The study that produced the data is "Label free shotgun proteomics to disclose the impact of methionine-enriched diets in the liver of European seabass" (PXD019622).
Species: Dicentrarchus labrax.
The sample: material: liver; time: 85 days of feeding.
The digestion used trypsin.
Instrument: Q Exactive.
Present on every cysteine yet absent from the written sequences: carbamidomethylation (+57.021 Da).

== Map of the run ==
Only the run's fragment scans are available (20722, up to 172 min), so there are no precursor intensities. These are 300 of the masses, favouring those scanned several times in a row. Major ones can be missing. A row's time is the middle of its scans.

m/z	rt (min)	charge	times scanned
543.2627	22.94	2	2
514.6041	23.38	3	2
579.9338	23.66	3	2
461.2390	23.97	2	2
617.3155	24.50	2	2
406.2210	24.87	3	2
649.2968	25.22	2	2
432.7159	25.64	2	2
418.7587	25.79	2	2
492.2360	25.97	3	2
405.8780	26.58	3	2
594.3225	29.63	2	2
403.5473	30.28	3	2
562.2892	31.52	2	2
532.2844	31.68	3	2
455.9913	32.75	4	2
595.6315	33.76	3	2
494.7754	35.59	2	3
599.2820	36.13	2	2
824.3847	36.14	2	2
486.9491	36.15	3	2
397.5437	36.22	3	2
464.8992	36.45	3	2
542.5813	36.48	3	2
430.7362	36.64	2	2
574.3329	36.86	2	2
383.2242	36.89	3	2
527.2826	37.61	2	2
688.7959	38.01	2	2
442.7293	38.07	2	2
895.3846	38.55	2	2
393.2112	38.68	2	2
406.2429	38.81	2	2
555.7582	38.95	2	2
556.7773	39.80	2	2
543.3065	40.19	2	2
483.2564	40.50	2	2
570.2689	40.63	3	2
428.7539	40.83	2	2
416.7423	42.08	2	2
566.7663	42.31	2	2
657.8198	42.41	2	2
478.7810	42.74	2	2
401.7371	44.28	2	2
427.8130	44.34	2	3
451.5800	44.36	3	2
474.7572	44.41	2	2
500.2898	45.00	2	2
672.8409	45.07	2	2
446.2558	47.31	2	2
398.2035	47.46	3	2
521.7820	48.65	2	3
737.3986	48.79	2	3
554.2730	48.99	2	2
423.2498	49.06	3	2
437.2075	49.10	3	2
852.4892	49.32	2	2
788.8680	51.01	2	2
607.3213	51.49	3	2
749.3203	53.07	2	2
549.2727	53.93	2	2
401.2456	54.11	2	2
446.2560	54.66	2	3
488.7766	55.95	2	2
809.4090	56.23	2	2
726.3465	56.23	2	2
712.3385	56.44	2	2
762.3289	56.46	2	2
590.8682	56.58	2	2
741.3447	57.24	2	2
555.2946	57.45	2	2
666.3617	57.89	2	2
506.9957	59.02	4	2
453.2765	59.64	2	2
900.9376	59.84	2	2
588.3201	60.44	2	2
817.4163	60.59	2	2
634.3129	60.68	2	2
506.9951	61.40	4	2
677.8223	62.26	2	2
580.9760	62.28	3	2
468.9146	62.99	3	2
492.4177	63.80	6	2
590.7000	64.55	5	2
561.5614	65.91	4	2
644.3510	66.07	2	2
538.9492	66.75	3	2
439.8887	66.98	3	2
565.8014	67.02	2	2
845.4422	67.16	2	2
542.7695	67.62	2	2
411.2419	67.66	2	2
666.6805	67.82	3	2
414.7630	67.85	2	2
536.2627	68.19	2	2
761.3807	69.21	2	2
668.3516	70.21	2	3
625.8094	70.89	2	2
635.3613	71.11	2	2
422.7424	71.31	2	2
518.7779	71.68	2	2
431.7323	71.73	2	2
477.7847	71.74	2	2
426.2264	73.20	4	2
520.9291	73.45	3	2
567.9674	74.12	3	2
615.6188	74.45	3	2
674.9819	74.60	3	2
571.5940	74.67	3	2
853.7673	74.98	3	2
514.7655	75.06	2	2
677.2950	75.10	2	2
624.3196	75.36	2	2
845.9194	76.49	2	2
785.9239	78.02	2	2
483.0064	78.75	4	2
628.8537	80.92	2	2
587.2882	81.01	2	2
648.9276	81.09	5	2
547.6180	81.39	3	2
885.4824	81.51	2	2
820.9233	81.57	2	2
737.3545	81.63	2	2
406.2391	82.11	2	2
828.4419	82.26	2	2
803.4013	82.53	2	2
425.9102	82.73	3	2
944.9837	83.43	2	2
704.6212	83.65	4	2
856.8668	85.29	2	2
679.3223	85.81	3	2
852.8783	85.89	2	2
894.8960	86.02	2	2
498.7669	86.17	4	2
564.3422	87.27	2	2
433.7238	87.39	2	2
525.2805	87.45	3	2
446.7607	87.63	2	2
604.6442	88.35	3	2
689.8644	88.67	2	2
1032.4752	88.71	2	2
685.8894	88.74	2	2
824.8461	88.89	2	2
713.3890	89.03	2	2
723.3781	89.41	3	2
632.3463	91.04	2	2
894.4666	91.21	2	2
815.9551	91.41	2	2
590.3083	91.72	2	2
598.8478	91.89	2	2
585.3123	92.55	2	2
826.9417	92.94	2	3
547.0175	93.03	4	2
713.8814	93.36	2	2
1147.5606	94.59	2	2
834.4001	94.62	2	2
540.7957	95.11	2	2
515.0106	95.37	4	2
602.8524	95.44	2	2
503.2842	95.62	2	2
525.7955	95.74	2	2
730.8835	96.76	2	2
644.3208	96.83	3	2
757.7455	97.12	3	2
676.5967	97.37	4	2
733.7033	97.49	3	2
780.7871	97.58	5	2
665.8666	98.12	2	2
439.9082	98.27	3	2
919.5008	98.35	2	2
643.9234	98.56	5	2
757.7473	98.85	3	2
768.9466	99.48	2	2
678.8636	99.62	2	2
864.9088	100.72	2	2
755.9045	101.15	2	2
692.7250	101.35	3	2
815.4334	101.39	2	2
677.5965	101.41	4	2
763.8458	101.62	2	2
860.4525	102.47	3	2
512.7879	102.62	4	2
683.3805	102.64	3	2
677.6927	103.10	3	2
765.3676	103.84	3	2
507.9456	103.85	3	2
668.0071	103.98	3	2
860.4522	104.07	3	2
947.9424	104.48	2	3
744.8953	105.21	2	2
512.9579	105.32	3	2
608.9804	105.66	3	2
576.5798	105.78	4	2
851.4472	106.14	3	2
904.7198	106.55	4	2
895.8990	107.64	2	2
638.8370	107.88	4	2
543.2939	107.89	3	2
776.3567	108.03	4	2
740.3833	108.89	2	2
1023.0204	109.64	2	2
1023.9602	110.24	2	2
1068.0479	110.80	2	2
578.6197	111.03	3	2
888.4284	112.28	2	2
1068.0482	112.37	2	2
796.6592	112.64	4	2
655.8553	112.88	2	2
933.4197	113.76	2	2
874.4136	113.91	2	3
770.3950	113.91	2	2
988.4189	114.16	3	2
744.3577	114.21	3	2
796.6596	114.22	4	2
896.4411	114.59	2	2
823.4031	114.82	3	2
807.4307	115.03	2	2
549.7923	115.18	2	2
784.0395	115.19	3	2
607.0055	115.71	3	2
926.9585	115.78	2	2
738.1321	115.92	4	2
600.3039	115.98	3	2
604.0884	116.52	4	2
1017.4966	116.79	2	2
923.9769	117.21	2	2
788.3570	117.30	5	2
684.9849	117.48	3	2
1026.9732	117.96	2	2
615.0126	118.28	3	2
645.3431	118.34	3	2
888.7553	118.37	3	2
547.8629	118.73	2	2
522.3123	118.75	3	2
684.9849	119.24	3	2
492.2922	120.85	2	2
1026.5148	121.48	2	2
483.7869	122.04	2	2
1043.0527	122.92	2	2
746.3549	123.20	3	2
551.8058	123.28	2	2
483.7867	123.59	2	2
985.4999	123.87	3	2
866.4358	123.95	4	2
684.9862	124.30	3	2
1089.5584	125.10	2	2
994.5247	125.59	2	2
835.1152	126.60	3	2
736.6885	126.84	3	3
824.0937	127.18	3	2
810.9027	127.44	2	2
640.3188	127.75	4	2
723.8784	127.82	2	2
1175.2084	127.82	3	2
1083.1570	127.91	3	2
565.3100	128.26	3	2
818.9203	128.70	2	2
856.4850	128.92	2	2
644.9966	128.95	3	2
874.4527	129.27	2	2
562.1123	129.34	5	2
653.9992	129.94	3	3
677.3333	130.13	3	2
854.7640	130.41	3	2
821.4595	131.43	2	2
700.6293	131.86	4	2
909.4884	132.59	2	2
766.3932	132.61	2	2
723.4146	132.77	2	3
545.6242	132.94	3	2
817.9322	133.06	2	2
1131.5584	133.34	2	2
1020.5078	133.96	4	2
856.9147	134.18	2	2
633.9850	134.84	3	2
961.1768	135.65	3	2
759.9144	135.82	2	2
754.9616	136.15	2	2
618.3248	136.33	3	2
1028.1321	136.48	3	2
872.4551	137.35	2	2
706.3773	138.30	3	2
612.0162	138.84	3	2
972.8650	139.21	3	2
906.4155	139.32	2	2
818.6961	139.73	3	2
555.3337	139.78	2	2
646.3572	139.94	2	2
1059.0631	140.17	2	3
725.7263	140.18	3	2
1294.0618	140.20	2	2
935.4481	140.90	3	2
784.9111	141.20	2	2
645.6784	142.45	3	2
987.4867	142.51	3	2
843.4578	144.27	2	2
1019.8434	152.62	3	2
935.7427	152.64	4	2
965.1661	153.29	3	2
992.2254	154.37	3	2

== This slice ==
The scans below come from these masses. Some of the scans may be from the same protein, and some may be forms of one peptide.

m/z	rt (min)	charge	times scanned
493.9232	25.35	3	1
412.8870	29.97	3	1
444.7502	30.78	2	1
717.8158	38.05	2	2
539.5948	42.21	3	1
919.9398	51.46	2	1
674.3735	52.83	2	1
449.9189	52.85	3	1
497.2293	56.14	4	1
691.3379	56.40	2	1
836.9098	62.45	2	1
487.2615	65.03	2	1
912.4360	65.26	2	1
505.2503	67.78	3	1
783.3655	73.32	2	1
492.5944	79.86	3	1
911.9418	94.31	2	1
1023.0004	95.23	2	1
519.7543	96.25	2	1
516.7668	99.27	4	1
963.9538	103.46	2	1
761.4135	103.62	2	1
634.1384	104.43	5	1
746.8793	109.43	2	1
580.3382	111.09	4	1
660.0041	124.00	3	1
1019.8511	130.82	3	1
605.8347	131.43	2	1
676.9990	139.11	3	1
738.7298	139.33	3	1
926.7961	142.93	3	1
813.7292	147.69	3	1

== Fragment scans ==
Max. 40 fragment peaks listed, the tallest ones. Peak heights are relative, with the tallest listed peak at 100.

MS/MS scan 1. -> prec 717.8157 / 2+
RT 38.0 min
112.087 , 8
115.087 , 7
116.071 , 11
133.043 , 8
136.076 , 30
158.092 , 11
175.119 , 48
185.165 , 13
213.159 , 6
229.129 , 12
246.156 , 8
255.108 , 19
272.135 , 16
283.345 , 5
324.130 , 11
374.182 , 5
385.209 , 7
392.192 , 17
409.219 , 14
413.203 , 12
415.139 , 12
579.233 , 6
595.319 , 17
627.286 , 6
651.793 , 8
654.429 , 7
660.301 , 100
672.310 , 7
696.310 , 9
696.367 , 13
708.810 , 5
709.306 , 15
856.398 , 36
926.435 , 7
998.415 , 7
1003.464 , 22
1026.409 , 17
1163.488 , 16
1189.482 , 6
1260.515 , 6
Peak assignments:
  175.119 y1 +R
  246.156 y2 +A
  409.219 y3 +Y
  595.319 y5 +SV
  696.367 y6 +T
  856.398 y7 +C
  1003.464 y8 +F
  1163.488 y9 +C
  660.301 y10++ +R
  272.135 b2 +DR
  579.233 b4 +CF
  1026.409 b8
  1189.482 b9 +Y
  1260.515 b10 +A
  158.092 y1-NH3
  229.129 y2-NH3
  392.192 y3-NH3
  651.793 y10-NH3++
  255.108 b2-NH3
  415.139 b3-NH3
  998.415 a8
  708.810 prec-H2O++
  709.306 prec-NH3++
  112.087 immonium R-NH3
  133.043 immonium C(cam)
  136.076 immonium Y
Sequences that fit:
#1 DRCFCTSVYAR, 99%
Source protein: Uricase (uox, A0A8C4IAE6)

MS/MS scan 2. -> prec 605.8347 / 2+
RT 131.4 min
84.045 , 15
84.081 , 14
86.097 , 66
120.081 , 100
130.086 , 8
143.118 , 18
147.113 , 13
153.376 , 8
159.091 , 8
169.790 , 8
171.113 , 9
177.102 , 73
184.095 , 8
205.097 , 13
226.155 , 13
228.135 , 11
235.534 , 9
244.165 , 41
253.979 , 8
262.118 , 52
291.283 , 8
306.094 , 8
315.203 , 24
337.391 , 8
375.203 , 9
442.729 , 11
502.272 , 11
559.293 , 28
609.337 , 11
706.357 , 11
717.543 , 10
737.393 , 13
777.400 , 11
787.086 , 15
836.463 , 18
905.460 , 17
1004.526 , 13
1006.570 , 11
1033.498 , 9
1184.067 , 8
Peak assignments:
  147.113 y1 +K
  244.165 y2 +P
  315.203 y3 +A
  609.337 y5 +FF
  737.393 y6 +Q
  836.463 y7 +V
  1006.570 y9 +GL
  205.097 b2 +GF
  262.118 b3 +G
  375.203 b4 +L
  130.086 y1-NH3
  226.155 y2-H2O
  177.102 a2
  143.118 GL-CO internal
  171.113 GL internal
  228.135 VQ internal
  84.045 immonium Q-NH3
  84.081 immonium K-NH3
  86.097 immonium L/I
  120.081 immonium F
Sequences that fit:
#1 GFGLVQFFAPK, 99%
Source protein: vitamin-K-epoxide reductase (warfarin-sensitive) (VKORC1L1, E6ZH31)
Looks chimeric with: ENTINQLVGAAFGAAGQR, charge 3, m/z 606.32; its peaks: y5 502.272, y6 559.293, y8 777.400, y10 905.460, y11 1004.526

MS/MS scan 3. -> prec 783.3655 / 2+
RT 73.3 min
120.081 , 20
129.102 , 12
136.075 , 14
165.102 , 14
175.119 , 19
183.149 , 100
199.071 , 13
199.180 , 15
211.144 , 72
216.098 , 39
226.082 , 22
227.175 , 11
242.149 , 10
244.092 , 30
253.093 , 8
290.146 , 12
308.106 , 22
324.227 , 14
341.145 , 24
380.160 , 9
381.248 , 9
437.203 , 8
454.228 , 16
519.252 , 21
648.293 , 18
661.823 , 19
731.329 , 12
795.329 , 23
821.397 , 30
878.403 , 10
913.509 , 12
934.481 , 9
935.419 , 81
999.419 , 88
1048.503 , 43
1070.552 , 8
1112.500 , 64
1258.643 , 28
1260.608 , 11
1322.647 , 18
Peak assignments:
  175.119 y1 +R
  519.252 y5
  648.293 y6 +E
  795.329 y7 +M[Oxidation]
  999.419 y9 +GF
  1112.500 y10 +L
  1322.647 y12 +PI
  661.823 y12++
  244.092 b2 +NE
  341.145 b3 +P
  454.228 b4 +I
  731.329 y7-CH4SO
  878.403 y8-CH4SO
  935.419 y9-CH4SO
  1048.503 y10-CH4SO
  1258.643 y12-CH4SO
  226.082 b2-H2O
  437.203 b4-NH3
  216.098 a2
  183.149 PI-CO internal
  199.180 IL-CO internal
  211.144 PI internal
  227.175 IL internal
  324.227 PIL internal
  381.248 PILG internal
  120.081 immonium F
Sequences that fit:
#1 NEPILGFM[Oxidation]EGSAER, 99%
Source protein: Multifunctional fusion protein (A0A8P4G655)

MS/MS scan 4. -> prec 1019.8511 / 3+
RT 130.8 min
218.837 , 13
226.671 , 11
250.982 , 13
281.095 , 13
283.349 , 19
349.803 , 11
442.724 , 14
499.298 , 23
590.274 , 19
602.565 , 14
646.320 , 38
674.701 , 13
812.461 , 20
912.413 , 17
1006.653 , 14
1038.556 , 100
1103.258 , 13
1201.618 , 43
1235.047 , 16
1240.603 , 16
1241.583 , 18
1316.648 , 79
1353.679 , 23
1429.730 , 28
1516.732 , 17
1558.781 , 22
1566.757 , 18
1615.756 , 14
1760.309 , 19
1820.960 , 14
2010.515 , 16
Peak assignments:
  499.298 y5
  812.461 y8 +IAE
  1038.556 y10 +PE
  1201.618 y11 +Y
  1316.648 y12 +D
  1429.730 y13 +I
  912.413 b8
  1353.679 b12
Sequences that fit:
#1 QRDPETGQQSLLFQIDYPEIAEGIGPR, 90%
Source protein: Splicing factor 3A subunit 2 (sf3a2, A0A8C4IMC7)

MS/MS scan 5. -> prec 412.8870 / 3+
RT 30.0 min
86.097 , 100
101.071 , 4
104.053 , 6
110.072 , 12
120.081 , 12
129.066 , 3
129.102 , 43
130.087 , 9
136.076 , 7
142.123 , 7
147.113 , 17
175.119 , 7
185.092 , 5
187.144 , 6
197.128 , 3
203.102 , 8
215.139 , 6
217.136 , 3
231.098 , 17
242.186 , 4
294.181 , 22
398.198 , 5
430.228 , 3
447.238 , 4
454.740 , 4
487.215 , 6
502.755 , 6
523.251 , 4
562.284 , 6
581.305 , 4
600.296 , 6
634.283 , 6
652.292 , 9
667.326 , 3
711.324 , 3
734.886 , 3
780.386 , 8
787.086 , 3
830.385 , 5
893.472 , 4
Peak assignments:
  147.113 y1 +K
  294.181 y2 +F
  523.251 y4 +ND
  652.292 y5 +E
  780.386 y6 +K
  893.472 y7 +I
  447.238 y7++
  562.284 y9++ +TE
  215.139 b2 +IT
  129.102 y1-H2O
  130.087 y1-NH3
  634.283 y5-H2O
  502.755 y8-H2O++
  197.128 b2-H2O
  187.144 a2
  203.102 TE-CO internal
  231.098 TE internal
  242.186 IK internal
  487.215 KEND internal
  86.097 immonium L/I
  120.081 immonium F
Sequences that fit:
#1 ITEIKENDFK, 99%
Source protein: Decorin (dcn, A0A8C4P0V5)

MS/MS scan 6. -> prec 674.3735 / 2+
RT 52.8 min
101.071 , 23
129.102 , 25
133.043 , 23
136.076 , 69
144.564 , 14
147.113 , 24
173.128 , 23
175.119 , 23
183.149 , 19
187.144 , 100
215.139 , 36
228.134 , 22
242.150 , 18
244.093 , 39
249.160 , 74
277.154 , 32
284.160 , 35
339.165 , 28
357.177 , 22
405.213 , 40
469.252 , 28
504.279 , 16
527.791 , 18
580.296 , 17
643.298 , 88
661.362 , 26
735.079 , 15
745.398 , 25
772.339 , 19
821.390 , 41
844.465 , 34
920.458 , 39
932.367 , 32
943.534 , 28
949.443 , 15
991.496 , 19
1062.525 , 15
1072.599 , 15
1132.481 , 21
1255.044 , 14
Peak assignments:
  147.113 y1 +K
  469.252 y4 +HAN
  745.398 y6 +YL
  844.465 y7 +V
  943.534 y8 +V
  277.154 b2 +YI
  405.213 b3 +Q
  504.279 b4 +V
  129.102 y1-H2O
  527.791 y9-NH3++
  249.160 a2
  101.071 immonium Q
  136.076 immonium Y
Sequences that fit:
#1 YIQVVYLHANK, 99%
Source protein: Decorin (dcn, A0A8C4P0V5)

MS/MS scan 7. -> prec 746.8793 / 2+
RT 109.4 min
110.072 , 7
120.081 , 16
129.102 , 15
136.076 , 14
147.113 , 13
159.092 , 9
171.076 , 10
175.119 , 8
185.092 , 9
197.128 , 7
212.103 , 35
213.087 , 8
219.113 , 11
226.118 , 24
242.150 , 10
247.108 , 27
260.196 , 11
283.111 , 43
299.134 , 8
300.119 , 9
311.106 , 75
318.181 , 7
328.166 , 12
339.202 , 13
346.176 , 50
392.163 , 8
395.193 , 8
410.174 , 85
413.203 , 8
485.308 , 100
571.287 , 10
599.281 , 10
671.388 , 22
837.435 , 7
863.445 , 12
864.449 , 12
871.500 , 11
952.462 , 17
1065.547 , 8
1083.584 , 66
Peak assignments:
  147.113 y1 +K
  260.196 y2 +I
  485.308 y4 +PQ
  671.388 y5 +W
  871.500 y7 +SI
  1083.584 y9 +PD
  311.106 b2 +M[Oxidation]Y
  410.174 b3 +V
  129.102 y1-H2O
  247.108 b2-CH4SO
  346.176 b3-CH4SO
  392.163 b3-H2O
  283.111 a2
  185.092 PD-CO internal
  197.128 VP internal
  213.087 PD internal
  226.118 PQ internal
  242.150 QI internal
  300.119 PDS internal
  339.202 PQI internal
  413.203 PDSI internal
  599.281 PDSIW internal
  136.076 immonium Y
  159.092 immonium W
Sequences that fit:
#1 M[Oxidation]YVPDSIWPQIK, 99%
Source protein: Multifunctional fusion protein (A0A8P4G655)

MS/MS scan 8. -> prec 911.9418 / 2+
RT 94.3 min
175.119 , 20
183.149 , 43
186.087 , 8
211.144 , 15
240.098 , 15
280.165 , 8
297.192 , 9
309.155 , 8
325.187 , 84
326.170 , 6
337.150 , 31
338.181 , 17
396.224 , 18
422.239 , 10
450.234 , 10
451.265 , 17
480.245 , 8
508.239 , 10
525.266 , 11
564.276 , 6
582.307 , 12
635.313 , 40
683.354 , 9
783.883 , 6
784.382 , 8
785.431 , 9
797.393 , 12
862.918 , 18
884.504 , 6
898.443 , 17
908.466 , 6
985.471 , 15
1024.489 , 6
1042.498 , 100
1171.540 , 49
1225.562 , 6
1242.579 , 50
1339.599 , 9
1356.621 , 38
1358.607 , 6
Peak assignments:
  175.119 y1 +R
  338.181 y2 +Y
  451.265 y3 +L
  582.307 y4 +M
  683.354 y5 +T
  797.393 y6 +N
  898.443 y7 +T
  985.471 y8 +S
  1042.498 y9 +G
  1171.540 y10 +E
  1242.579 y11 +A
  1356.621 y12 +N
  783.883 y14++ +PL
  1024.489 y9-H2O
  1225.562 y11-NH3
  1339.599 y12-NH3
  240.098 b2-NH3
  337.150 b3-NH3
  450.234 b4-NH3
  564.276 b5-NH3
  635.313 b6-NH3
  183.149 PL-CO internal
  186.087 NA internal
  211.144 PL internal
  325.187 PLN internal
  396.224 PLNA internal
  525.266 PLNAE internal
  784.382 y14++ iso1
Sequences that fit:
#1 QQPLNAEGSTNTMLYR, 99%
Source protein: Multifunctional fusion protein (A0A8P4G655)

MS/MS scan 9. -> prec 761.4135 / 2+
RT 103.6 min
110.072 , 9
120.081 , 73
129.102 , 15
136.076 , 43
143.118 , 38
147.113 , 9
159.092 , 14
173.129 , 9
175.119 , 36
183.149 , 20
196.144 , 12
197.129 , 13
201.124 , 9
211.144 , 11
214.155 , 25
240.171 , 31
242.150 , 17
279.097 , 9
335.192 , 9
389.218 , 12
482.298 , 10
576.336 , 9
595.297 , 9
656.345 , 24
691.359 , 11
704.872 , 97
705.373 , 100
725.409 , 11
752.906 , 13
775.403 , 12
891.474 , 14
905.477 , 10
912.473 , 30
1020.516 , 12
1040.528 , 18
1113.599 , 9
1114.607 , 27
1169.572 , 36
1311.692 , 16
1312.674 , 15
Peak assignments:
  147.113 y1 +K
  335.192 y3 +ST
  576.336 y5 +LQ
  691.359 y6 +D
  891.474 y8 +TV
  1020.516 y9 +E
  242.150 b2 +QL
  389.218 b3 +F
  129.102 y1-H2O
  214.155 a2
  120.081 immonium F
Sequences that fit:
#1 QLFLETVDLQSTK, 99%
Source protein: Golgi pH regulator (si:ch73-390b10.2, A0A8C4E7N8)

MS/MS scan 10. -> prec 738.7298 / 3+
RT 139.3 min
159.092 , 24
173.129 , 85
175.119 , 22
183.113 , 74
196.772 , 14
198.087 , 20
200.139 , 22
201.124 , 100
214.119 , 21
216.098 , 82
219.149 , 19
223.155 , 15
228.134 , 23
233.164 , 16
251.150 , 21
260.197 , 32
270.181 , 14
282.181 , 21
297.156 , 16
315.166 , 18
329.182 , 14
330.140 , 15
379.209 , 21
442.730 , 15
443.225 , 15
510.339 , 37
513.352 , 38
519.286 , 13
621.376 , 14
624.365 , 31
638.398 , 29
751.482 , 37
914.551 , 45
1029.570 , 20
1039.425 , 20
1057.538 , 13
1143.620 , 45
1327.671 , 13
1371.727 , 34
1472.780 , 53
Peak assignments:
  260.197 y2 +LK
  510.339 y4 +HI
  638.398 y5 +Q
  751.482 y6 +L
  914.551 y7 +Y
  1029.570 y8 +D
  1143.620 y9 +N
  1371.727 y11 +DL
  1472.780 y12 +T
  201.124 b2 +VT
  621.376 y5-NH3
  183.113 b2-H2O
  282.181 b3-H2O
  173.129 a2
  198.087 NT-H2O internal
  200.139 NI-CO internal
  214.119 VN internal
  216.098 NT internal
  223.155 HI-CO internal
  228.134 NI internal
  251.150 HI internal
  297.156 TVN-H2O internal
  315.166 TVN internal
  329.182 TNI internal
  330.140 NTN internal
  379.209 LQH internal
  443.225 NTNI internal
Sequences that fit:
#1 VTVNTNITDLNDYLQHILK, 99%
Source protein: Coatomer subunit beta (copb1, A0A8C4H7M8)

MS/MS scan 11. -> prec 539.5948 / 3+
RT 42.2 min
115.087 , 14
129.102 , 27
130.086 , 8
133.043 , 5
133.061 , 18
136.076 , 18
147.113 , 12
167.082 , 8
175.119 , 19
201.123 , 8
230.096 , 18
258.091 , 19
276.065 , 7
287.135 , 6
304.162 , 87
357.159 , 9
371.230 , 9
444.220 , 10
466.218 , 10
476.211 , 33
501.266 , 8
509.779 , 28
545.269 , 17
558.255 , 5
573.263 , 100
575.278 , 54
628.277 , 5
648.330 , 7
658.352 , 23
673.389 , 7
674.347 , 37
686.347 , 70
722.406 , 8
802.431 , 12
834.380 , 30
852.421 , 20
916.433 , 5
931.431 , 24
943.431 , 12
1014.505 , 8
Peak assignments:
  175.119 y1 +R
  304.162 y2 +E
  476.211 y4 +GD
  575.278 y5 +V
  674.347 y6 +V
  834.380 y7 +C
  931.431 y8 +P
  466.218 y8++
  444.220 b4
  573.263 b5 +E
  287.135 b5++
  686.347 b6 +I
  943.431 b8 +PC
  230.096 y4-NH3++
  558.255 y5-NH3
  545.269 a5
  658.352 a6
  258.091 PC internal
  357.159 PCV internal
  628.277 PCVVGD internal
  133.043 immonium C(cam)
Sequences that fit:
#1 GRTEEIPCVVGDER, 99%
Source protein: Multifunctional fusion protein (A0A8P4G655)

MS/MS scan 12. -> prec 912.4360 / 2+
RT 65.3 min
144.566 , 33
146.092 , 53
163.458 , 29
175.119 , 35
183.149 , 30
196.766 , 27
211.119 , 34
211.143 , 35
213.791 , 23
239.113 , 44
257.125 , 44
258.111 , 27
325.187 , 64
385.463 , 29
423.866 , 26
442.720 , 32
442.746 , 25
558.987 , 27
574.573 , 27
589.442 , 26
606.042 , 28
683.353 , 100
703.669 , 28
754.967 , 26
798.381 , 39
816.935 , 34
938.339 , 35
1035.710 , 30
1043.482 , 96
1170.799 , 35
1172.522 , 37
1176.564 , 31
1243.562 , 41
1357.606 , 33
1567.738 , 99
Relative to scan 8, this peptide measures about 0.99 Da heavier. Shared peaks include scan 8's y1 and y5. Moved by the same mass: scan 8's y6 to 798.381, y9 to 1043.482, y10 to 1172.522, y11 to 1243.562, y12 to 1357.606.
Peak assignments:
  175.119 y1 +R
  683.353 y5
  798.381 y6 +N[Deamidated]
  1043.482 y9 +GST
  1172.522 y10 +E
  1243.562 y11 +A
  1357.606 y12 +N
  1567.738 y14 +PL
  257.125 b2 +QQ
  239.113 b2-H2O
  183.149 PL-CO internal
  211.143 PL internal
  325.187 PLN internal
Sequences that fit:
#1 QQPLNAEGSTN[Deamidated]TMLYR, 99%
Source protein: Multifunctional fusion protein (A0A8P4G655)

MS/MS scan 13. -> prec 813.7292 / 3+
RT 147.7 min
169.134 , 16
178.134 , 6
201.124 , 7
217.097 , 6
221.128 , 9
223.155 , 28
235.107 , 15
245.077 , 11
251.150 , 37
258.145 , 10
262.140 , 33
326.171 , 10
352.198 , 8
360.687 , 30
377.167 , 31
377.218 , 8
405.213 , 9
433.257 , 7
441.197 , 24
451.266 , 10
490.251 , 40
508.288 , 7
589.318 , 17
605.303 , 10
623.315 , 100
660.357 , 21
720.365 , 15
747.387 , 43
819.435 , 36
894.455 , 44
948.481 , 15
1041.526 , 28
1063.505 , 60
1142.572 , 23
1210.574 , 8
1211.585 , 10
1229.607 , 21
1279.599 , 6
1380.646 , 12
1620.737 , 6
Peak assignments:
  262.140 y2 +DK
  377.167 y3 +D
  490.251 y4 +I
  589.318 y5 +V
  660.357 y6 +A
  747.387 y7 +S
  894.455 y8 +F
  1041.526 y9 +F
  1142.572 y10 +T
  1229.607 y11 +S
  1620.737 y14 +EDF
  251.150 b2 +HI
  352.198 b3 +T
  451.266 b4 +V
  508.288 b5 +G
  623.315 b6 +D
  720.365 b7 +P
  360.687 b7++
  819.435 b8 +V
  948.481 b9 +E
  1063.505 b10 +D
  1210.574 b11 +F
  1211.585 y11-H2O
  433.257 b4-H2O
  605.303 b6-H2O
  1279.599 b12-H2O
  1380.646 b13-H2O
  223.155 a2
  201.124 TV internal
  217.097 FS-H2O internal
  235.107 FS internal
  245.077 ED internal
  258.145 TVG internal
  326.171 PVE internal
  405.213 FSAV internal
  441.197 DPVE internal
Sequences that fit:
#1 HITVGDPVEDFSTFFSAVIDDK, 99%
Source protein: Multifunctional fusion protein (A0A8P4G655)

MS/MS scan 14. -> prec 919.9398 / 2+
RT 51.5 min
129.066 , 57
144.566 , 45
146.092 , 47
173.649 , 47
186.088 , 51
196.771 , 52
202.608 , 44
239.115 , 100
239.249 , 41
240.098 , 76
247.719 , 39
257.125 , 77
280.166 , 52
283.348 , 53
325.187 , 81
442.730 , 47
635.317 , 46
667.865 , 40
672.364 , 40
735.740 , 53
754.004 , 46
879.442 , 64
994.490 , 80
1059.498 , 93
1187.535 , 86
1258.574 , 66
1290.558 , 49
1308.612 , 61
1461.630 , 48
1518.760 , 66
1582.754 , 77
Relative to scan 12, this peptide measures about 15.01 Da heavier. Shared peaks include scan 12's b2. Shifted by that mass: that scan's y10 to 1187.535, y11 to 1258.574, y14 to 1582.754.
Peak assignments:
  1187.535 y10
  1258.574 y11 +A
  1582.754 y14 +PLN
  257.125 b2 +QQ
  994.490 y9-CH4SO
  1308.612 y12-CH4SO
  1518.760 y14-CH4SO
  239.115 b2-H2O
  240.098 b2-NH3
  635.317 b6-NH3
  325.187 PLN internal
Sequences that fit:
#1 QQPLNAEGSTNTM[Oxidation]LYR, 60%
Source protein: Multifunctional fusion protein (A0A8P4G655), if the peptide is right

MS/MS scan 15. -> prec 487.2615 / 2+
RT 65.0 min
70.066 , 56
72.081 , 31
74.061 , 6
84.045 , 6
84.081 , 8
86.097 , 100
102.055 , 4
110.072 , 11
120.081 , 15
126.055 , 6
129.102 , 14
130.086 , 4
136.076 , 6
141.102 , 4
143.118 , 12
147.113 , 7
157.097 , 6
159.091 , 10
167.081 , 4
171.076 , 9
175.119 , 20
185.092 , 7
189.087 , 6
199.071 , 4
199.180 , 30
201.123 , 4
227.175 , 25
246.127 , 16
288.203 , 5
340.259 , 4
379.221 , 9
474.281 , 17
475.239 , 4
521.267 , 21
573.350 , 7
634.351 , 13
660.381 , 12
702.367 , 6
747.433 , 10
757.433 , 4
Peak assignments:
  175.119 y1 +R
  288.203 y2 +L
  474.281 y3 +W
  573.350 y4 +V
  660.381 y5 +S
  757.433 y6 +P
  379.221 y6++
  199.071 b2-H2O
  102.055 a1
  189.087 a2
  157.097 SP-CO internal
  167.081 SP-H2O internal
  185.092 SP internal
  70.066 immonium P
  72.081 immonium V
  84.045 immonium E-H2O
  86.097 immonium L/I
  159.091 immonium W
Sequences that fit:
#1 ESPSVWLR, 90%
Source protein: Phosphoribosylformylglycinamidine synthase (pfas, A0A8C4HLA2)

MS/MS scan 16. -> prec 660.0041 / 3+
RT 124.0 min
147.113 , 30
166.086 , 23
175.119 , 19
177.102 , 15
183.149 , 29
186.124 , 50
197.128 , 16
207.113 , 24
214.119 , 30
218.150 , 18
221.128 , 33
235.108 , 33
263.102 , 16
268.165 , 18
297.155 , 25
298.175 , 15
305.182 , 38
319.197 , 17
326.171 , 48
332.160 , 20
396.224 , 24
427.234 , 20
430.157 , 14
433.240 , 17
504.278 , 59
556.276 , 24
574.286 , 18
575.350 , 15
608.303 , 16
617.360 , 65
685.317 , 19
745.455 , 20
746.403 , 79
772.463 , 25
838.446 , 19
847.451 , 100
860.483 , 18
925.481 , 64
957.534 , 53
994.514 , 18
Peak assignments:
  147.113 y1 +K
  218.150 y2 +A
  319.197 y3 +T
  838.446 y7
  925.481 y8 +S
  214.119 b2 +NV
  297.155 b3-H2O
  396.224 b4-H2O
  186.124 a2
  298.175 PIS internal
  326.171 DPI internal
  430.157 QADD internal
Sequences that fit:
#1 NVTVQADDPISFMQLTAK, 90%
Source protein: Coatomer subunit beta (copb1, A0A8C4H7M8)

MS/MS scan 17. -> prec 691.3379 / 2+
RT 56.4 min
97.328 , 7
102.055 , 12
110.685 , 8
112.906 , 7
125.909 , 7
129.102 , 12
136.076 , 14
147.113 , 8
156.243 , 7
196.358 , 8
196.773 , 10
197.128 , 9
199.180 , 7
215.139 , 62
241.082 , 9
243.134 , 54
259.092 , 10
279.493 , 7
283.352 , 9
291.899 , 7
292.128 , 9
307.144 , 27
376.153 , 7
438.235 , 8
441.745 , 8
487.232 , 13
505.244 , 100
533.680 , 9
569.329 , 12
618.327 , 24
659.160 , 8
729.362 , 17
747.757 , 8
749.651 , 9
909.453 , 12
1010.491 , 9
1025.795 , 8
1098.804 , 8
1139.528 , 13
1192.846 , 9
Peak assignments:
  147.113 y1 +K
  307.144 y2 +C
  505.244 y4 +PT
  618.327 y5 +L
  909.453 y7 +YQ
  1010.491 y8 +T
  1139.528 y9 +E
  243.134 b2 +IE
  129.102 y1-H2O
  487.232 y4-H2O
  729.362 y6-NH3
  215.139 a2
  241.082 EE-H2O internal
  259.092 EE internal
  292.128 YQ internal
  102.055 immonium E
  136.076 immonium Y
Sequences that fit:
#1 IEETYQLPTCK, 99%
Source protein: SEC23 interacting protein (sec23ip, A0A8C4E8B8)

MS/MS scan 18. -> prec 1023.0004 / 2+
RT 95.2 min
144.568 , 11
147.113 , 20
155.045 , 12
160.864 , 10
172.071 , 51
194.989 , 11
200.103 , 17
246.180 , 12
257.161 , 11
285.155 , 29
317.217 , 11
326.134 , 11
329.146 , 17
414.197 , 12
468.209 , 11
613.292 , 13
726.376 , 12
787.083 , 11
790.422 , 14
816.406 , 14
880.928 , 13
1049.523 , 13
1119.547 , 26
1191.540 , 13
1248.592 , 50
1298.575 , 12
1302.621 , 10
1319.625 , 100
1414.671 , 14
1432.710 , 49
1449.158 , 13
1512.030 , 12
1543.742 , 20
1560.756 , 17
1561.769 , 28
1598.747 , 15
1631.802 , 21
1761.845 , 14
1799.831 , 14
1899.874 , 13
Peak assignments: no assignments
Sequences that fit: unidentified

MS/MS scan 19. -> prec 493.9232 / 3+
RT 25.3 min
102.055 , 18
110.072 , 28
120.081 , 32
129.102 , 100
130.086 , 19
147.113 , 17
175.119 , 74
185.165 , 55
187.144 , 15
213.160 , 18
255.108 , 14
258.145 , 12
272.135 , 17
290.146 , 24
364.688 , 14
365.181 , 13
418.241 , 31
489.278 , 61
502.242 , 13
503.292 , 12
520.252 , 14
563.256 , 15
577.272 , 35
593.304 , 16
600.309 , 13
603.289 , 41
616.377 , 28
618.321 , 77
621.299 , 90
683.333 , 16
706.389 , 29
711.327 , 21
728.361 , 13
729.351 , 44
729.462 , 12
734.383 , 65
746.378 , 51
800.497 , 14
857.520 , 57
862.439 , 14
Peak assignments:
  175.119 y1 +R
  290.146 y2 +D
  418.241 y3 +K
  489.278 y4 +A
  618.321 y5 +E
  746.378 y6 +Q
  272.135 b2 +DR
  520.252 b4 +FT
  621.299 b5 +T
  734.383 b6 +L
  862.439 b7 +Q
  600.309 y5-H2O
  728.361 y6-H2O
  729.351 y6-NH3
  364.688 y6-H2O++
  365.181 y6-NH3++
  255.108 b2-NH3
  502.242 b4-H2O
  603.289 b5-H2O
  593.304 a5
  706.389 a6
  102.055 immonium E
  120.081 immonium F
Sequences that fit:
#1 DRFTTLQEAKDR, 99%
Source protein: Uricase (uox, A0A8C4IAE6)

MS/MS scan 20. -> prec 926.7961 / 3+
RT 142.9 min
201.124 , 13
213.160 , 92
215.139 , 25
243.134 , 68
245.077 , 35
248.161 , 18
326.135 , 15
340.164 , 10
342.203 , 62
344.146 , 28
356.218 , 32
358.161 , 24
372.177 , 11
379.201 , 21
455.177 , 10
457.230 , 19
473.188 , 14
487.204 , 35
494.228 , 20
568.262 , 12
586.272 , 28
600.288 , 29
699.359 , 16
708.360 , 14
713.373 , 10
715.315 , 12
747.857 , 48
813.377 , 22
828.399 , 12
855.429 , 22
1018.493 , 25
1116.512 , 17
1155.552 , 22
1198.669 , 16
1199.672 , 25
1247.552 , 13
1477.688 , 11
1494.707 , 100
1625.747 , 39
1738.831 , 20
Peak assignments:
  248.161 y2 +TK
  379.201 y3 +M
  494.228 y4 +D
  708.360 y6 +TI
  855.429 y7 +F
  1018.493 y8 +Y
  1155.552 y9 +H
  1494.707 y12 +PNQ
  747.857 y12++
  1625.747 y13 +M
  813.377 y13++
  1738.831 y14 +I
  213.160 b2 +VL
  342.203 b3 +E
  1477.688 y12-NH3
  215.139 TI internal
  243.134 LE internal
  245.077 DE internal
  326.135 EVD-H2O internal
  340.164 PNQ internal
  344.146 EVD internal
  356.218 IEI internal
  358.161 DEI internal
  372.177 EIE internal
  457.230 LEVD internal
  473.188 EVDE internal
  487.204 DEIE internal
Sequences that fit:
#1 VLEVDEIEIIMPNQHYFTIDMTK, 99%
Source protein: Uricase (uox, A0A8C4IAE6)

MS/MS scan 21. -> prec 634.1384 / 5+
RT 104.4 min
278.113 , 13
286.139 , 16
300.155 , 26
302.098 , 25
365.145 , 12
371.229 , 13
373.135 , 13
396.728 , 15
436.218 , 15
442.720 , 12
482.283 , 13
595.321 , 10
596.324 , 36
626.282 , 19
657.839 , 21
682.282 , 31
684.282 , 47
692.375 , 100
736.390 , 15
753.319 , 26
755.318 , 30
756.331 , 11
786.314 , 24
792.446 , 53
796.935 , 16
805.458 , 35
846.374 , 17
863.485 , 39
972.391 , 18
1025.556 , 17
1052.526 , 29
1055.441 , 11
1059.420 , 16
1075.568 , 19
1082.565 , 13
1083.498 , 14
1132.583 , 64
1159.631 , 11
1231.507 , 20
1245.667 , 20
Peak assignments:
  482.283 y4
  596.324 y5 +N
  792.446 y7 +PV
  396.728 y7++
  863.485 y8 +A
  1075.568 y10 +PD
  1132.583 y11 +G
  1245.667 y12 +L
  796.935 y15++ +PIH
  1025.556 y19++
  300.155 DAL internal
  302.098 GED internal
  371.229 IEK internal
  373.135 GEDA internal
Sequences that fit:
#1 SIFGEDALANVSIEKPIHLGPDAPVNGHIR, 90%
Source protein: Coatomer subunit beta (copb1, A0A8C4H7M8)

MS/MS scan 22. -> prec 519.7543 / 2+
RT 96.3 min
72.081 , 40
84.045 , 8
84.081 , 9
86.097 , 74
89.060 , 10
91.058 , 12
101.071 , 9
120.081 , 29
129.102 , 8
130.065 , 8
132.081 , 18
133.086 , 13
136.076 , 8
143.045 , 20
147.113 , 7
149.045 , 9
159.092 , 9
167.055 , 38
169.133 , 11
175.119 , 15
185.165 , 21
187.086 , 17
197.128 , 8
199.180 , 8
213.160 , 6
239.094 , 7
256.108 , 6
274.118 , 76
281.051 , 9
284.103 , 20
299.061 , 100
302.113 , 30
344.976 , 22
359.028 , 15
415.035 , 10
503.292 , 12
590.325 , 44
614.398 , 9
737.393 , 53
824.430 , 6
Peak assignments:
  175.119 y1 +R
  503.292 y4 +SQL
  590.325 y5 +S
  737.393 y6 +F
  302.113 b2 +DW
  284.103 b2-H2O
  274.118 a2
  84.045 immonium Q-NH3
  86.097 immonium L/I
  101.071 immonium Q
  120.081 immonium F
  159.092 immonium W
Sequences that fit:
#1 DWFSSQLR, 99%
Source protein: Myogenesis-regulating glycosidase (myorg, E6ZG31)

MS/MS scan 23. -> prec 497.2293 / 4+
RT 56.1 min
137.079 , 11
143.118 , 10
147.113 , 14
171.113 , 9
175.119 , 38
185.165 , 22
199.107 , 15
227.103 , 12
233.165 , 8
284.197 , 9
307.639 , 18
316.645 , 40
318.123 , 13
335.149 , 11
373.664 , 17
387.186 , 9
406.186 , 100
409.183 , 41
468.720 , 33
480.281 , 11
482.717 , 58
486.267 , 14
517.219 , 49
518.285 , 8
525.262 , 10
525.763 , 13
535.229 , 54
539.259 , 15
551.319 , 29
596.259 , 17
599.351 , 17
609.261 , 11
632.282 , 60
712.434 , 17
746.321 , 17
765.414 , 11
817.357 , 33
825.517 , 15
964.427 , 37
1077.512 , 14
Peak assignments:
  175.119 y1 +R
  335.149 y2 +C
  406.186 y3 +A
  535.229 y4 +E
  632.282 y5 +P
  316.645 y5++
  609.261 b6
  746.321 b7 +H
  373.664 b7++
  817.357 b8 +A
  409.183 b8++
  964.427 b9 +F
  482.717 b9++
  1077.512 b10 +I
  539.259 b10++
  318.123 y2-NH3
  517.219 y4-H2O
  307.639 y5-H2O++
  199.107 PE-CO internal
  227.103 PE internal
Sequences that fit:
#1 N[Deamidated]GVEHAHAFIYNPEACR, 95%
Source protein: Uricase (uox, A0A8C4IAE6)

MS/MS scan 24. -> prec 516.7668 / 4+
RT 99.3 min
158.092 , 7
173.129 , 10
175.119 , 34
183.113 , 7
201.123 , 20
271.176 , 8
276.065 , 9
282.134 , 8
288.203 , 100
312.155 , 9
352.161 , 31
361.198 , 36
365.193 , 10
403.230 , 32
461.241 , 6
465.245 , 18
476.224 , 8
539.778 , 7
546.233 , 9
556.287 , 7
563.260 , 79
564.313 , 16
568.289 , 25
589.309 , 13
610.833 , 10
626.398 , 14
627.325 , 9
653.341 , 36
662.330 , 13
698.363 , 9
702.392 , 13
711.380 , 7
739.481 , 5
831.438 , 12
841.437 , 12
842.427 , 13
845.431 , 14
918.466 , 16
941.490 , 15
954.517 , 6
Peak assignments:
  175.119 y1 +R
  288.203 y2 +L
  403.230 y3 +D
  563.260 y4 +C
  282.134 y4++
  662.330 y5 +V
  352.161 b3 +VDH
  465.245 b4 +L
  564.313 b5 +V
  711.380 b6 +F
  842.427 b7 +M
  941.490 b8 +V
  539.778 b9++ +H
  568.289 b10++ +G
  653.341 b12++ +IG
  158.092 y1-NH3
  271.176 y2-NH3
  546.233 y4-NH3
  276.065 CD internal
  365.193 HGIG internal
Sequences that fit:
#1 VDHLVFMVHGIGPVCDLR, 99%
Source protein: SEC23 interacting protein (sec23ip, A0A8C4E8B8)

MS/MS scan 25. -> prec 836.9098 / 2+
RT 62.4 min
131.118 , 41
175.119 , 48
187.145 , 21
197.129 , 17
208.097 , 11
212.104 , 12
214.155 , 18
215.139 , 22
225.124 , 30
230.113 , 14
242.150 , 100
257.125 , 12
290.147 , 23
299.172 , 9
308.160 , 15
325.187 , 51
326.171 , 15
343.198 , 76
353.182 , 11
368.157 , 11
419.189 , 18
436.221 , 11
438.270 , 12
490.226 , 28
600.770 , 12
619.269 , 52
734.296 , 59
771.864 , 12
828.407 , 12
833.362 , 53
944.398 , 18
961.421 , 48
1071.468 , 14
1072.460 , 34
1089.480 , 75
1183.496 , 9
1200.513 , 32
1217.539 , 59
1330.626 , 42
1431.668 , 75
Peak assignments:
  175.119 y1 +R
  290.147 y2 +D
  419.189 y3 +E
  490.226 y4 +A
  619.269 y5 +E
  734.296 y6 +D
  833.362 y7 +V
  961.421 y8 +Q
  1089.480 y9 +Q
  1217.539 y10 +Q
  1330.626 y11 +L
  1431.668 y12 +T
  242.150 b2 +IQ
  343.198 b3 +T
  944.398 y8-NH3
  1071.468 y9-H2O
  1072.460 y9-NH3
  1200.513 y10-NH3
  225.124 b2-NH3
  325.187 b3-H2O
  326.171 b3-NH3
  438.270 b4-H2O
  214.155 a2
  187.145 TL-CO internal
  197.129 TL-H2O internal
  212.104 QT-H2O internal
  215.139 TL internal
  230.113 QT internal
  257.125 QQ internal
Sequences that fit:
#1 IQTLQQQVDEAEDR, 99%
Source protein: Tropomyosin alpha-1 chain (TPM4, A0A8P4GGV6)

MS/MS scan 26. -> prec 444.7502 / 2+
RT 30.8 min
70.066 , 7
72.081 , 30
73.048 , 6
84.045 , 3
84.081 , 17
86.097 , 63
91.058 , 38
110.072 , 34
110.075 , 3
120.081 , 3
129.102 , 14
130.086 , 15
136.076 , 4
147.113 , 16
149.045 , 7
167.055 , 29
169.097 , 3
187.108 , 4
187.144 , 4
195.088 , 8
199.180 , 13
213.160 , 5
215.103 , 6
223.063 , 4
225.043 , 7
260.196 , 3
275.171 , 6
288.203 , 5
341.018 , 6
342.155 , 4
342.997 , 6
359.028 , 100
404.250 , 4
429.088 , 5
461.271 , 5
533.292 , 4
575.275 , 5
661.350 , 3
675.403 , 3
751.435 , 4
Peak assignments:
  147.113 y1 +K
  260.196 y2 +L
  751.435 y7
  195.088 b2 +HG
  342.155 b3 +F
  129.102 y1-H2O
  130.086 y1-NH3
  84.081 immonium K-NH3
  86.097 immonium L/I
  110.072 immonium H
  120.081 immonium F
Sequences that fit:
#1 HGFISSLK, 99%
Source protein: SEC23 interacting protein (sec23ip, A0A8C4E8B8)

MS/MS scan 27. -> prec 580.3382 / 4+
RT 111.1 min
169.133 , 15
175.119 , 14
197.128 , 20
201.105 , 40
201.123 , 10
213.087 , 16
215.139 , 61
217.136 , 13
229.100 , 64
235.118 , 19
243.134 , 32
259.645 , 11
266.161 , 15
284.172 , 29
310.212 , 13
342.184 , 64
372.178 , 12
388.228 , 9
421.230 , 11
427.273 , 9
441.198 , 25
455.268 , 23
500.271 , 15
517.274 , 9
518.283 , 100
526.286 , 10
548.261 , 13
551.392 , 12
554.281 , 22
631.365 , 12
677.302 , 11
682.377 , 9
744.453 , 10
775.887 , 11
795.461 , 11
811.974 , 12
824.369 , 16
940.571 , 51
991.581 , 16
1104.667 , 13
Peak assignments:
  284.172 y2 +HK
  421.230 y3 +H
  518.283 y4 +P
  259.645 y4++
  631.365 y5 +I
  744.453 y6 +L
  940.571 y8 +PV
  243.134 b2 +IE
  266.161 y2-H2O
  500.271 y4-H2O
  215.139 a2
  310.212 PVL internal
  342.184 PMI internal
  372.178 PHH internal
  441.198 PDLD internal
  455.268 PMIL internal
  554.281 PDLDL internal
  682.377 PDLDLK internal
Sequences that fit:
#1 IEPMILPDLDLKPVLIPHHK, 90%
Source protein: SEC23 interacting protein (sec23ip, A0A8C4E8B8)

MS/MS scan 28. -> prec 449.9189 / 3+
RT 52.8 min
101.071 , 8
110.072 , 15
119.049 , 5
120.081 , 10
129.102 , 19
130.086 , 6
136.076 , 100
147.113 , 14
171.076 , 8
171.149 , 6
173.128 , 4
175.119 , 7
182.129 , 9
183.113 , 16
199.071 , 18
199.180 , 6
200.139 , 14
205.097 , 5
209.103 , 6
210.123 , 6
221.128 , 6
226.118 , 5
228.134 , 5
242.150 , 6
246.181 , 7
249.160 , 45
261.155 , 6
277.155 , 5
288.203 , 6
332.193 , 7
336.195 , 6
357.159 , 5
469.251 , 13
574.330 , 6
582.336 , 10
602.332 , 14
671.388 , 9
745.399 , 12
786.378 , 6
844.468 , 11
The same neutral mass as scan 6, at another charge and at about the same time. The peaks in common include scan 6's b2, y1, y4, y6 and y7.
Peak assignments:
  147.113 y1 +K
  261.155 y2 +N
  332.193 y3 +A
  469.251 y4 +H
  582.336 y5 +L
  745.399 y6 +Y
  844.468 y7 +V
  277.155 b2 +YI
  129.102 y1-H2O
  130.086 y1-NH3
  249.160 a2
  200.139 QV-CO internal
  209.103 HA internal
  228.134 QV internal
  242.150 IQ internal
  101.071 immonium Q
  110.072 immonium H
  136.076 immonium Y
Sequences that fit:
#1 YIQVVYLHANK, 99%
Source protein: Decorin (dcn, A0A8C4P0V5)

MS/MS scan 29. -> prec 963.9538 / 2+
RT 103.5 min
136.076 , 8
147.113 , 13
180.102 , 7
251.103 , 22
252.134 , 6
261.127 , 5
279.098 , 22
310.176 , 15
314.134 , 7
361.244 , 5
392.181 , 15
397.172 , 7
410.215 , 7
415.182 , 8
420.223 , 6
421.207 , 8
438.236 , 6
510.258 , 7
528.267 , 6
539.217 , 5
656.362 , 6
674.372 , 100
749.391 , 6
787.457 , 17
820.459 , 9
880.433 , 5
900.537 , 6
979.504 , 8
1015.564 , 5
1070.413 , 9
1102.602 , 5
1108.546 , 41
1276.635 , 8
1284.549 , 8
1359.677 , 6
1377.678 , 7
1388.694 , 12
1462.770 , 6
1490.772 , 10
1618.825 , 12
Peak assignments:
  147.113 y1 +K
  361.244 y3 +TI
  674.372 y6 +PTD
  787.457 y7 +I
  900.537 y8 +I
  1015.564 y9 +D
  1102.602 y10 +S
  1388.694 y13 +GDN
  279.098 b2 +DY
  392.181 b3 +L
  539.217 b4 +M[Oxidation]
  656.362 y6-H2O
  251.103 a2
  261.127 LM[Oxidation] internal
  314.134 PTD internal
  415.182 PTDT internal
  528.267 PTDTI internal
  136.076 immonium Y
Sequences that fit:
#1 DYLM[Oxidation]GDNSDIIPTDTIK, 99%
Source protein: Uricase (uox, A0A8C4IAE6)

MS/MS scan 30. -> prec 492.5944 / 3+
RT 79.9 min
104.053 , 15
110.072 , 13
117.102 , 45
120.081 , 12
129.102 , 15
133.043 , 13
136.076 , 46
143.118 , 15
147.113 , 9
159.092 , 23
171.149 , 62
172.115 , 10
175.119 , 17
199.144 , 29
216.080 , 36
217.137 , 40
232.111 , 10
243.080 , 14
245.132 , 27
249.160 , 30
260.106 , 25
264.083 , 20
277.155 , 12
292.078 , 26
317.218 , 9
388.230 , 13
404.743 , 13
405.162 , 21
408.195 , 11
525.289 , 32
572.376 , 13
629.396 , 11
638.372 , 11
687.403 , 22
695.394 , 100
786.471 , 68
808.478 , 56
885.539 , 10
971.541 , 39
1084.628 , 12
Peak assignments:
  175.119 y1 +R
  388.230 y3 +NV
  525.289 y4 +H
  638.372 y5 +L
  695.394 y6 +G
  808.478 y7 +L
  404.743 y7++
  971.541 y8 +Y
  1084.628 y9 +L
  260.106 b2 +VC
  232.111 a2
  217.137 ML-CO internal
  245.132 ML internal
  249.160 LY-CO internal
  264.083 CM-CO internal
  277.155 LY internal
  292.078 CM internal
  405.162 CML internal
  408.195 MLY internal
  104.053 immonium M
  110.072 immonium H
  133.043 immonium C(cam)
  136.076 immonium Y
Sequences that fit:
#1 VCMLYLGLHNVR as its M+1 isotope, 90%
Source protein: Aspartate--tRNA ligase, cytoplasmic (dars1, A0A8C4I1I2)
Looks chimeric with: VVVDALAGLK, charge 2, m/z 492.81; its peaks: y1 147.113, b2 199.144, y3 317.218, y6 572.376, y7 687.403, y8 786.471, y9 885.539

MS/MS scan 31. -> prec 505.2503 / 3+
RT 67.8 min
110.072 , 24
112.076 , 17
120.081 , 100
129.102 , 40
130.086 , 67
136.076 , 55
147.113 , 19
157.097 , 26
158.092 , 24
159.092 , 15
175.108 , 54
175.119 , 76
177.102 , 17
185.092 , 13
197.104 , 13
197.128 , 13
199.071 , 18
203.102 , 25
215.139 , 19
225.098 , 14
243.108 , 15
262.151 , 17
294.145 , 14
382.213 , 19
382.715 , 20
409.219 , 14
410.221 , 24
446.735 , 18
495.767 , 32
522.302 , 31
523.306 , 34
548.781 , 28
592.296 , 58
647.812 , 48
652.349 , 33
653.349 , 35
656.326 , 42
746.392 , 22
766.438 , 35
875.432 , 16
Peak assignments:
  175.119 y1 +R
  382.213 y6++
  446.735 y7++ +E
  548.781 y9++ +GF
  592.296 y10++ +S
  656.326 y11++ +Q
  203.102 b2 +TT
  158.092 y1-NH3
  746.392 y6-NH3
  875.432 y7-NH3
  647.812 y11-NH3++
  185.092 b2-H2O
  175.108 a2
  120.081 immonium F
Sequences that fit:
#1 TTQSGFEGFLRDR, 99%
Source protein: Uricase (uox, A0A8C4IAE6)

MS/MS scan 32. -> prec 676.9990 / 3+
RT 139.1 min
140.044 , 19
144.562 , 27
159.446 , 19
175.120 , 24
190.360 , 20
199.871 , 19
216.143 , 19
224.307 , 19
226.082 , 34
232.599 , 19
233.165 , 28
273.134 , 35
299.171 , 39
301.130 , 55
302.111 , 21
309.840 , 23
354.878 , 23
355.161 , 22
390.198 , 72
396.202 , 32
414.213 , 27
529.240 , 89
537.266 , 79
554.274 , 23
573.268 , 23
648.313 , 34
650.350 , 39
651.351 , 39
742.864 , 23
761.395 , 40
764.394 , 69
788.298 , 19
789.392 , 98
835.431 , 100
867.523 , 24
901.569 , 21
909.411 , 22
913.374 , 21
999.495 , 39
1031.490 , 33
Peak assignments:
  390.198 y3 +NEK
  537.266 y4 +F
  650.350 y5 +L
  764.394 y6 +N
  835.431 y7 +A
  301.130 b2 +HY
  414.213 b3 +L
  529.240 b4 +D
  789.392 b6 +FI
  1031.490 b8 +NQ
  396.202 b3-H2O
  273.134 a2
  761.395 a6
  299.171 ANL internal
Sequences that fit:
#1 HYLDFINQYANLFNEK, 99%
Source protein: Dynein cytoplasmic 1 heavy chain 1 (A0A8P4FY27)

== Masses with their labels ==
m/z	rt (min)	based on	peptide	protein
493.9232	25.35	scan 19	DRFTTLQEAKDR	uox
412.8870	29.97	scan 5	ITEIKENDFK	dcn
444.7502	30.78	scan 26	HGFISSLK	sec23ip
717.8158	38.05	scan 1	DRCFCTSVYAR	uox
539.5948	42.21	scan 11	GRTEEIPCVVGDER	Multifunctional fusion protein (A0A8P4G655)
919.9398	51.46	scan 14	QQPLNAEGSTNTM[Oxidation]LYR (uncertain)	Multifunctional fusion protein (A0A8P4G655), if the peptide is right
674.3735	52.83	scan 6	YIQVVYLHANK	dcn
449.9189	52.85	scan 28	YIQVVYLHANK	dcn
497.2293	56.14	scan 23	N[Deamidated]GVEHAHAFIYNPEACR	uox
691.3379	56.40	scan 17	IEETYQLPTCK	sec23ip
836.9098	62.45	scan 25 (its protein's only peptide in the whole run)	IQTLQQQVDEAEDR	TPM4 (rests on one peptide)
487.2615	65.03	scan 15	ESPSVWLR	pfas
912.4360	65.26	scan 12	QQPLNAEGSTN[Deamidated]TMLYR	Multifunctional fusion protein (A0A8P4G655)
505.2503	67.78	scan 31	TTQSGFEGFLRDR	uox
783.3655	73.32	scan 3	NEPILGFM[Oxidation]EGSAER	Multifunctional fusion protein (A0A8P4G655)
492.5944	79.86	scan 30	VCMLYLGLHNVR as its M+1 isotope	dars1
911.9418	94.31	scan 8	QQPLNAEGSTNTMLYR	Multifunctional fusion protein (A0A8P4G655)
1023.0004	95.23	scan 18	not assigned	-
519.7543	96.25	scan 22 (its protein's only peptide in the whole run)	DWFSSQLR	myorg (rests on one peptide)
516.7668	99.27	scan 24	VDHLVFMVHGIGPVCDLR	sec23ip
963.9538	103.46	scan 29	DYLM[Oxidation]GDNSDIIPTDTIK	uox
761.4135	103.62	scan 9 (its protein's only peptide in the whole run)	QLFLETVDLQSTK	si:ch73-390b10.2 (rests on one peptide)
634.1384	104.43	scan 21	SIFGEDALANVSIEKPIHLGPDAPVNGHIR	copb1
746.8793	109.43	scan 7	M[Oxidation]YVPDSIWPQIK	Multifunctional fusion protein (A0A8P4G655)
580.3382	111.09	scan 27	IEPMILPDLDLKPVLIPHHK	sec23ip
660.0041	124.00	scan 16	NVTVQADDPISFMQLTAK	copb1
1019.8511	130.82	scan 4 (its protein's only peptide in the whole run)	QRDPETGQQSLLFQIDYPEIAEGIGPR	sf3a2 (rests on one peptide)
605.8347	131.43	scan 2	GFGLVQFFAPK	VKORC1L1
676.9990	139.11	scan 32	HYLDFINQYANLFNEK	Dynein cytoplasmic 1 heavy chain 1 (A0A8P4FY27)
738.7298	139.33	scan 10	VTVNTNITDLNDYLQHILK	copb1
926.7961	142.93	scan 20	VLEVDEIEIIMPNQHYFTIDMTK	uox
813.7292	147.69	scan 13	HITVGDPVEDFSTFFSAVIDDK	Multifunctional fusion protein (A0A8P4G655)

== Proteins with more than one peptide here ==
- Scans 1, 19, 20, 23, 29 and 31: 6 peptides of Uricase (uox, A0A8C4IAE6). These scans cover residues 51-67, 118-134, 160-191 and 245-267 of its 299 residues.
- Scans 3, 7, 8, 11, 12 and 13: 5 peptides of Multifunctional fusion protein (A0A8P4G655). These scans cover residues 145-158, 170-183, 294-309, 465-476 and 485-506 of its 674 residues. Scan 14 may belong here too.
- Scans 5, 6 and 28: 2 peptides of Decorin (dcn, A0A8C4P0V5). These scans cover residues 93-102 and 293-303 of its 361 residues.
- Scans 10, 16 and 21: 3 peptides of Coatomer subunit beta (copb1, A0A8C4H7M8). These scans cover residues 662-679, 853-871 and 899-928 of its 953 residues.
- Scans 17, 24, 26 and 27: 4 peptides of SEC23 interacting protein (sec23ip, A0A8C4E8B8). These scans cover residues 430-447, 779-789, 805-824 and 846-853 of its 969 residues.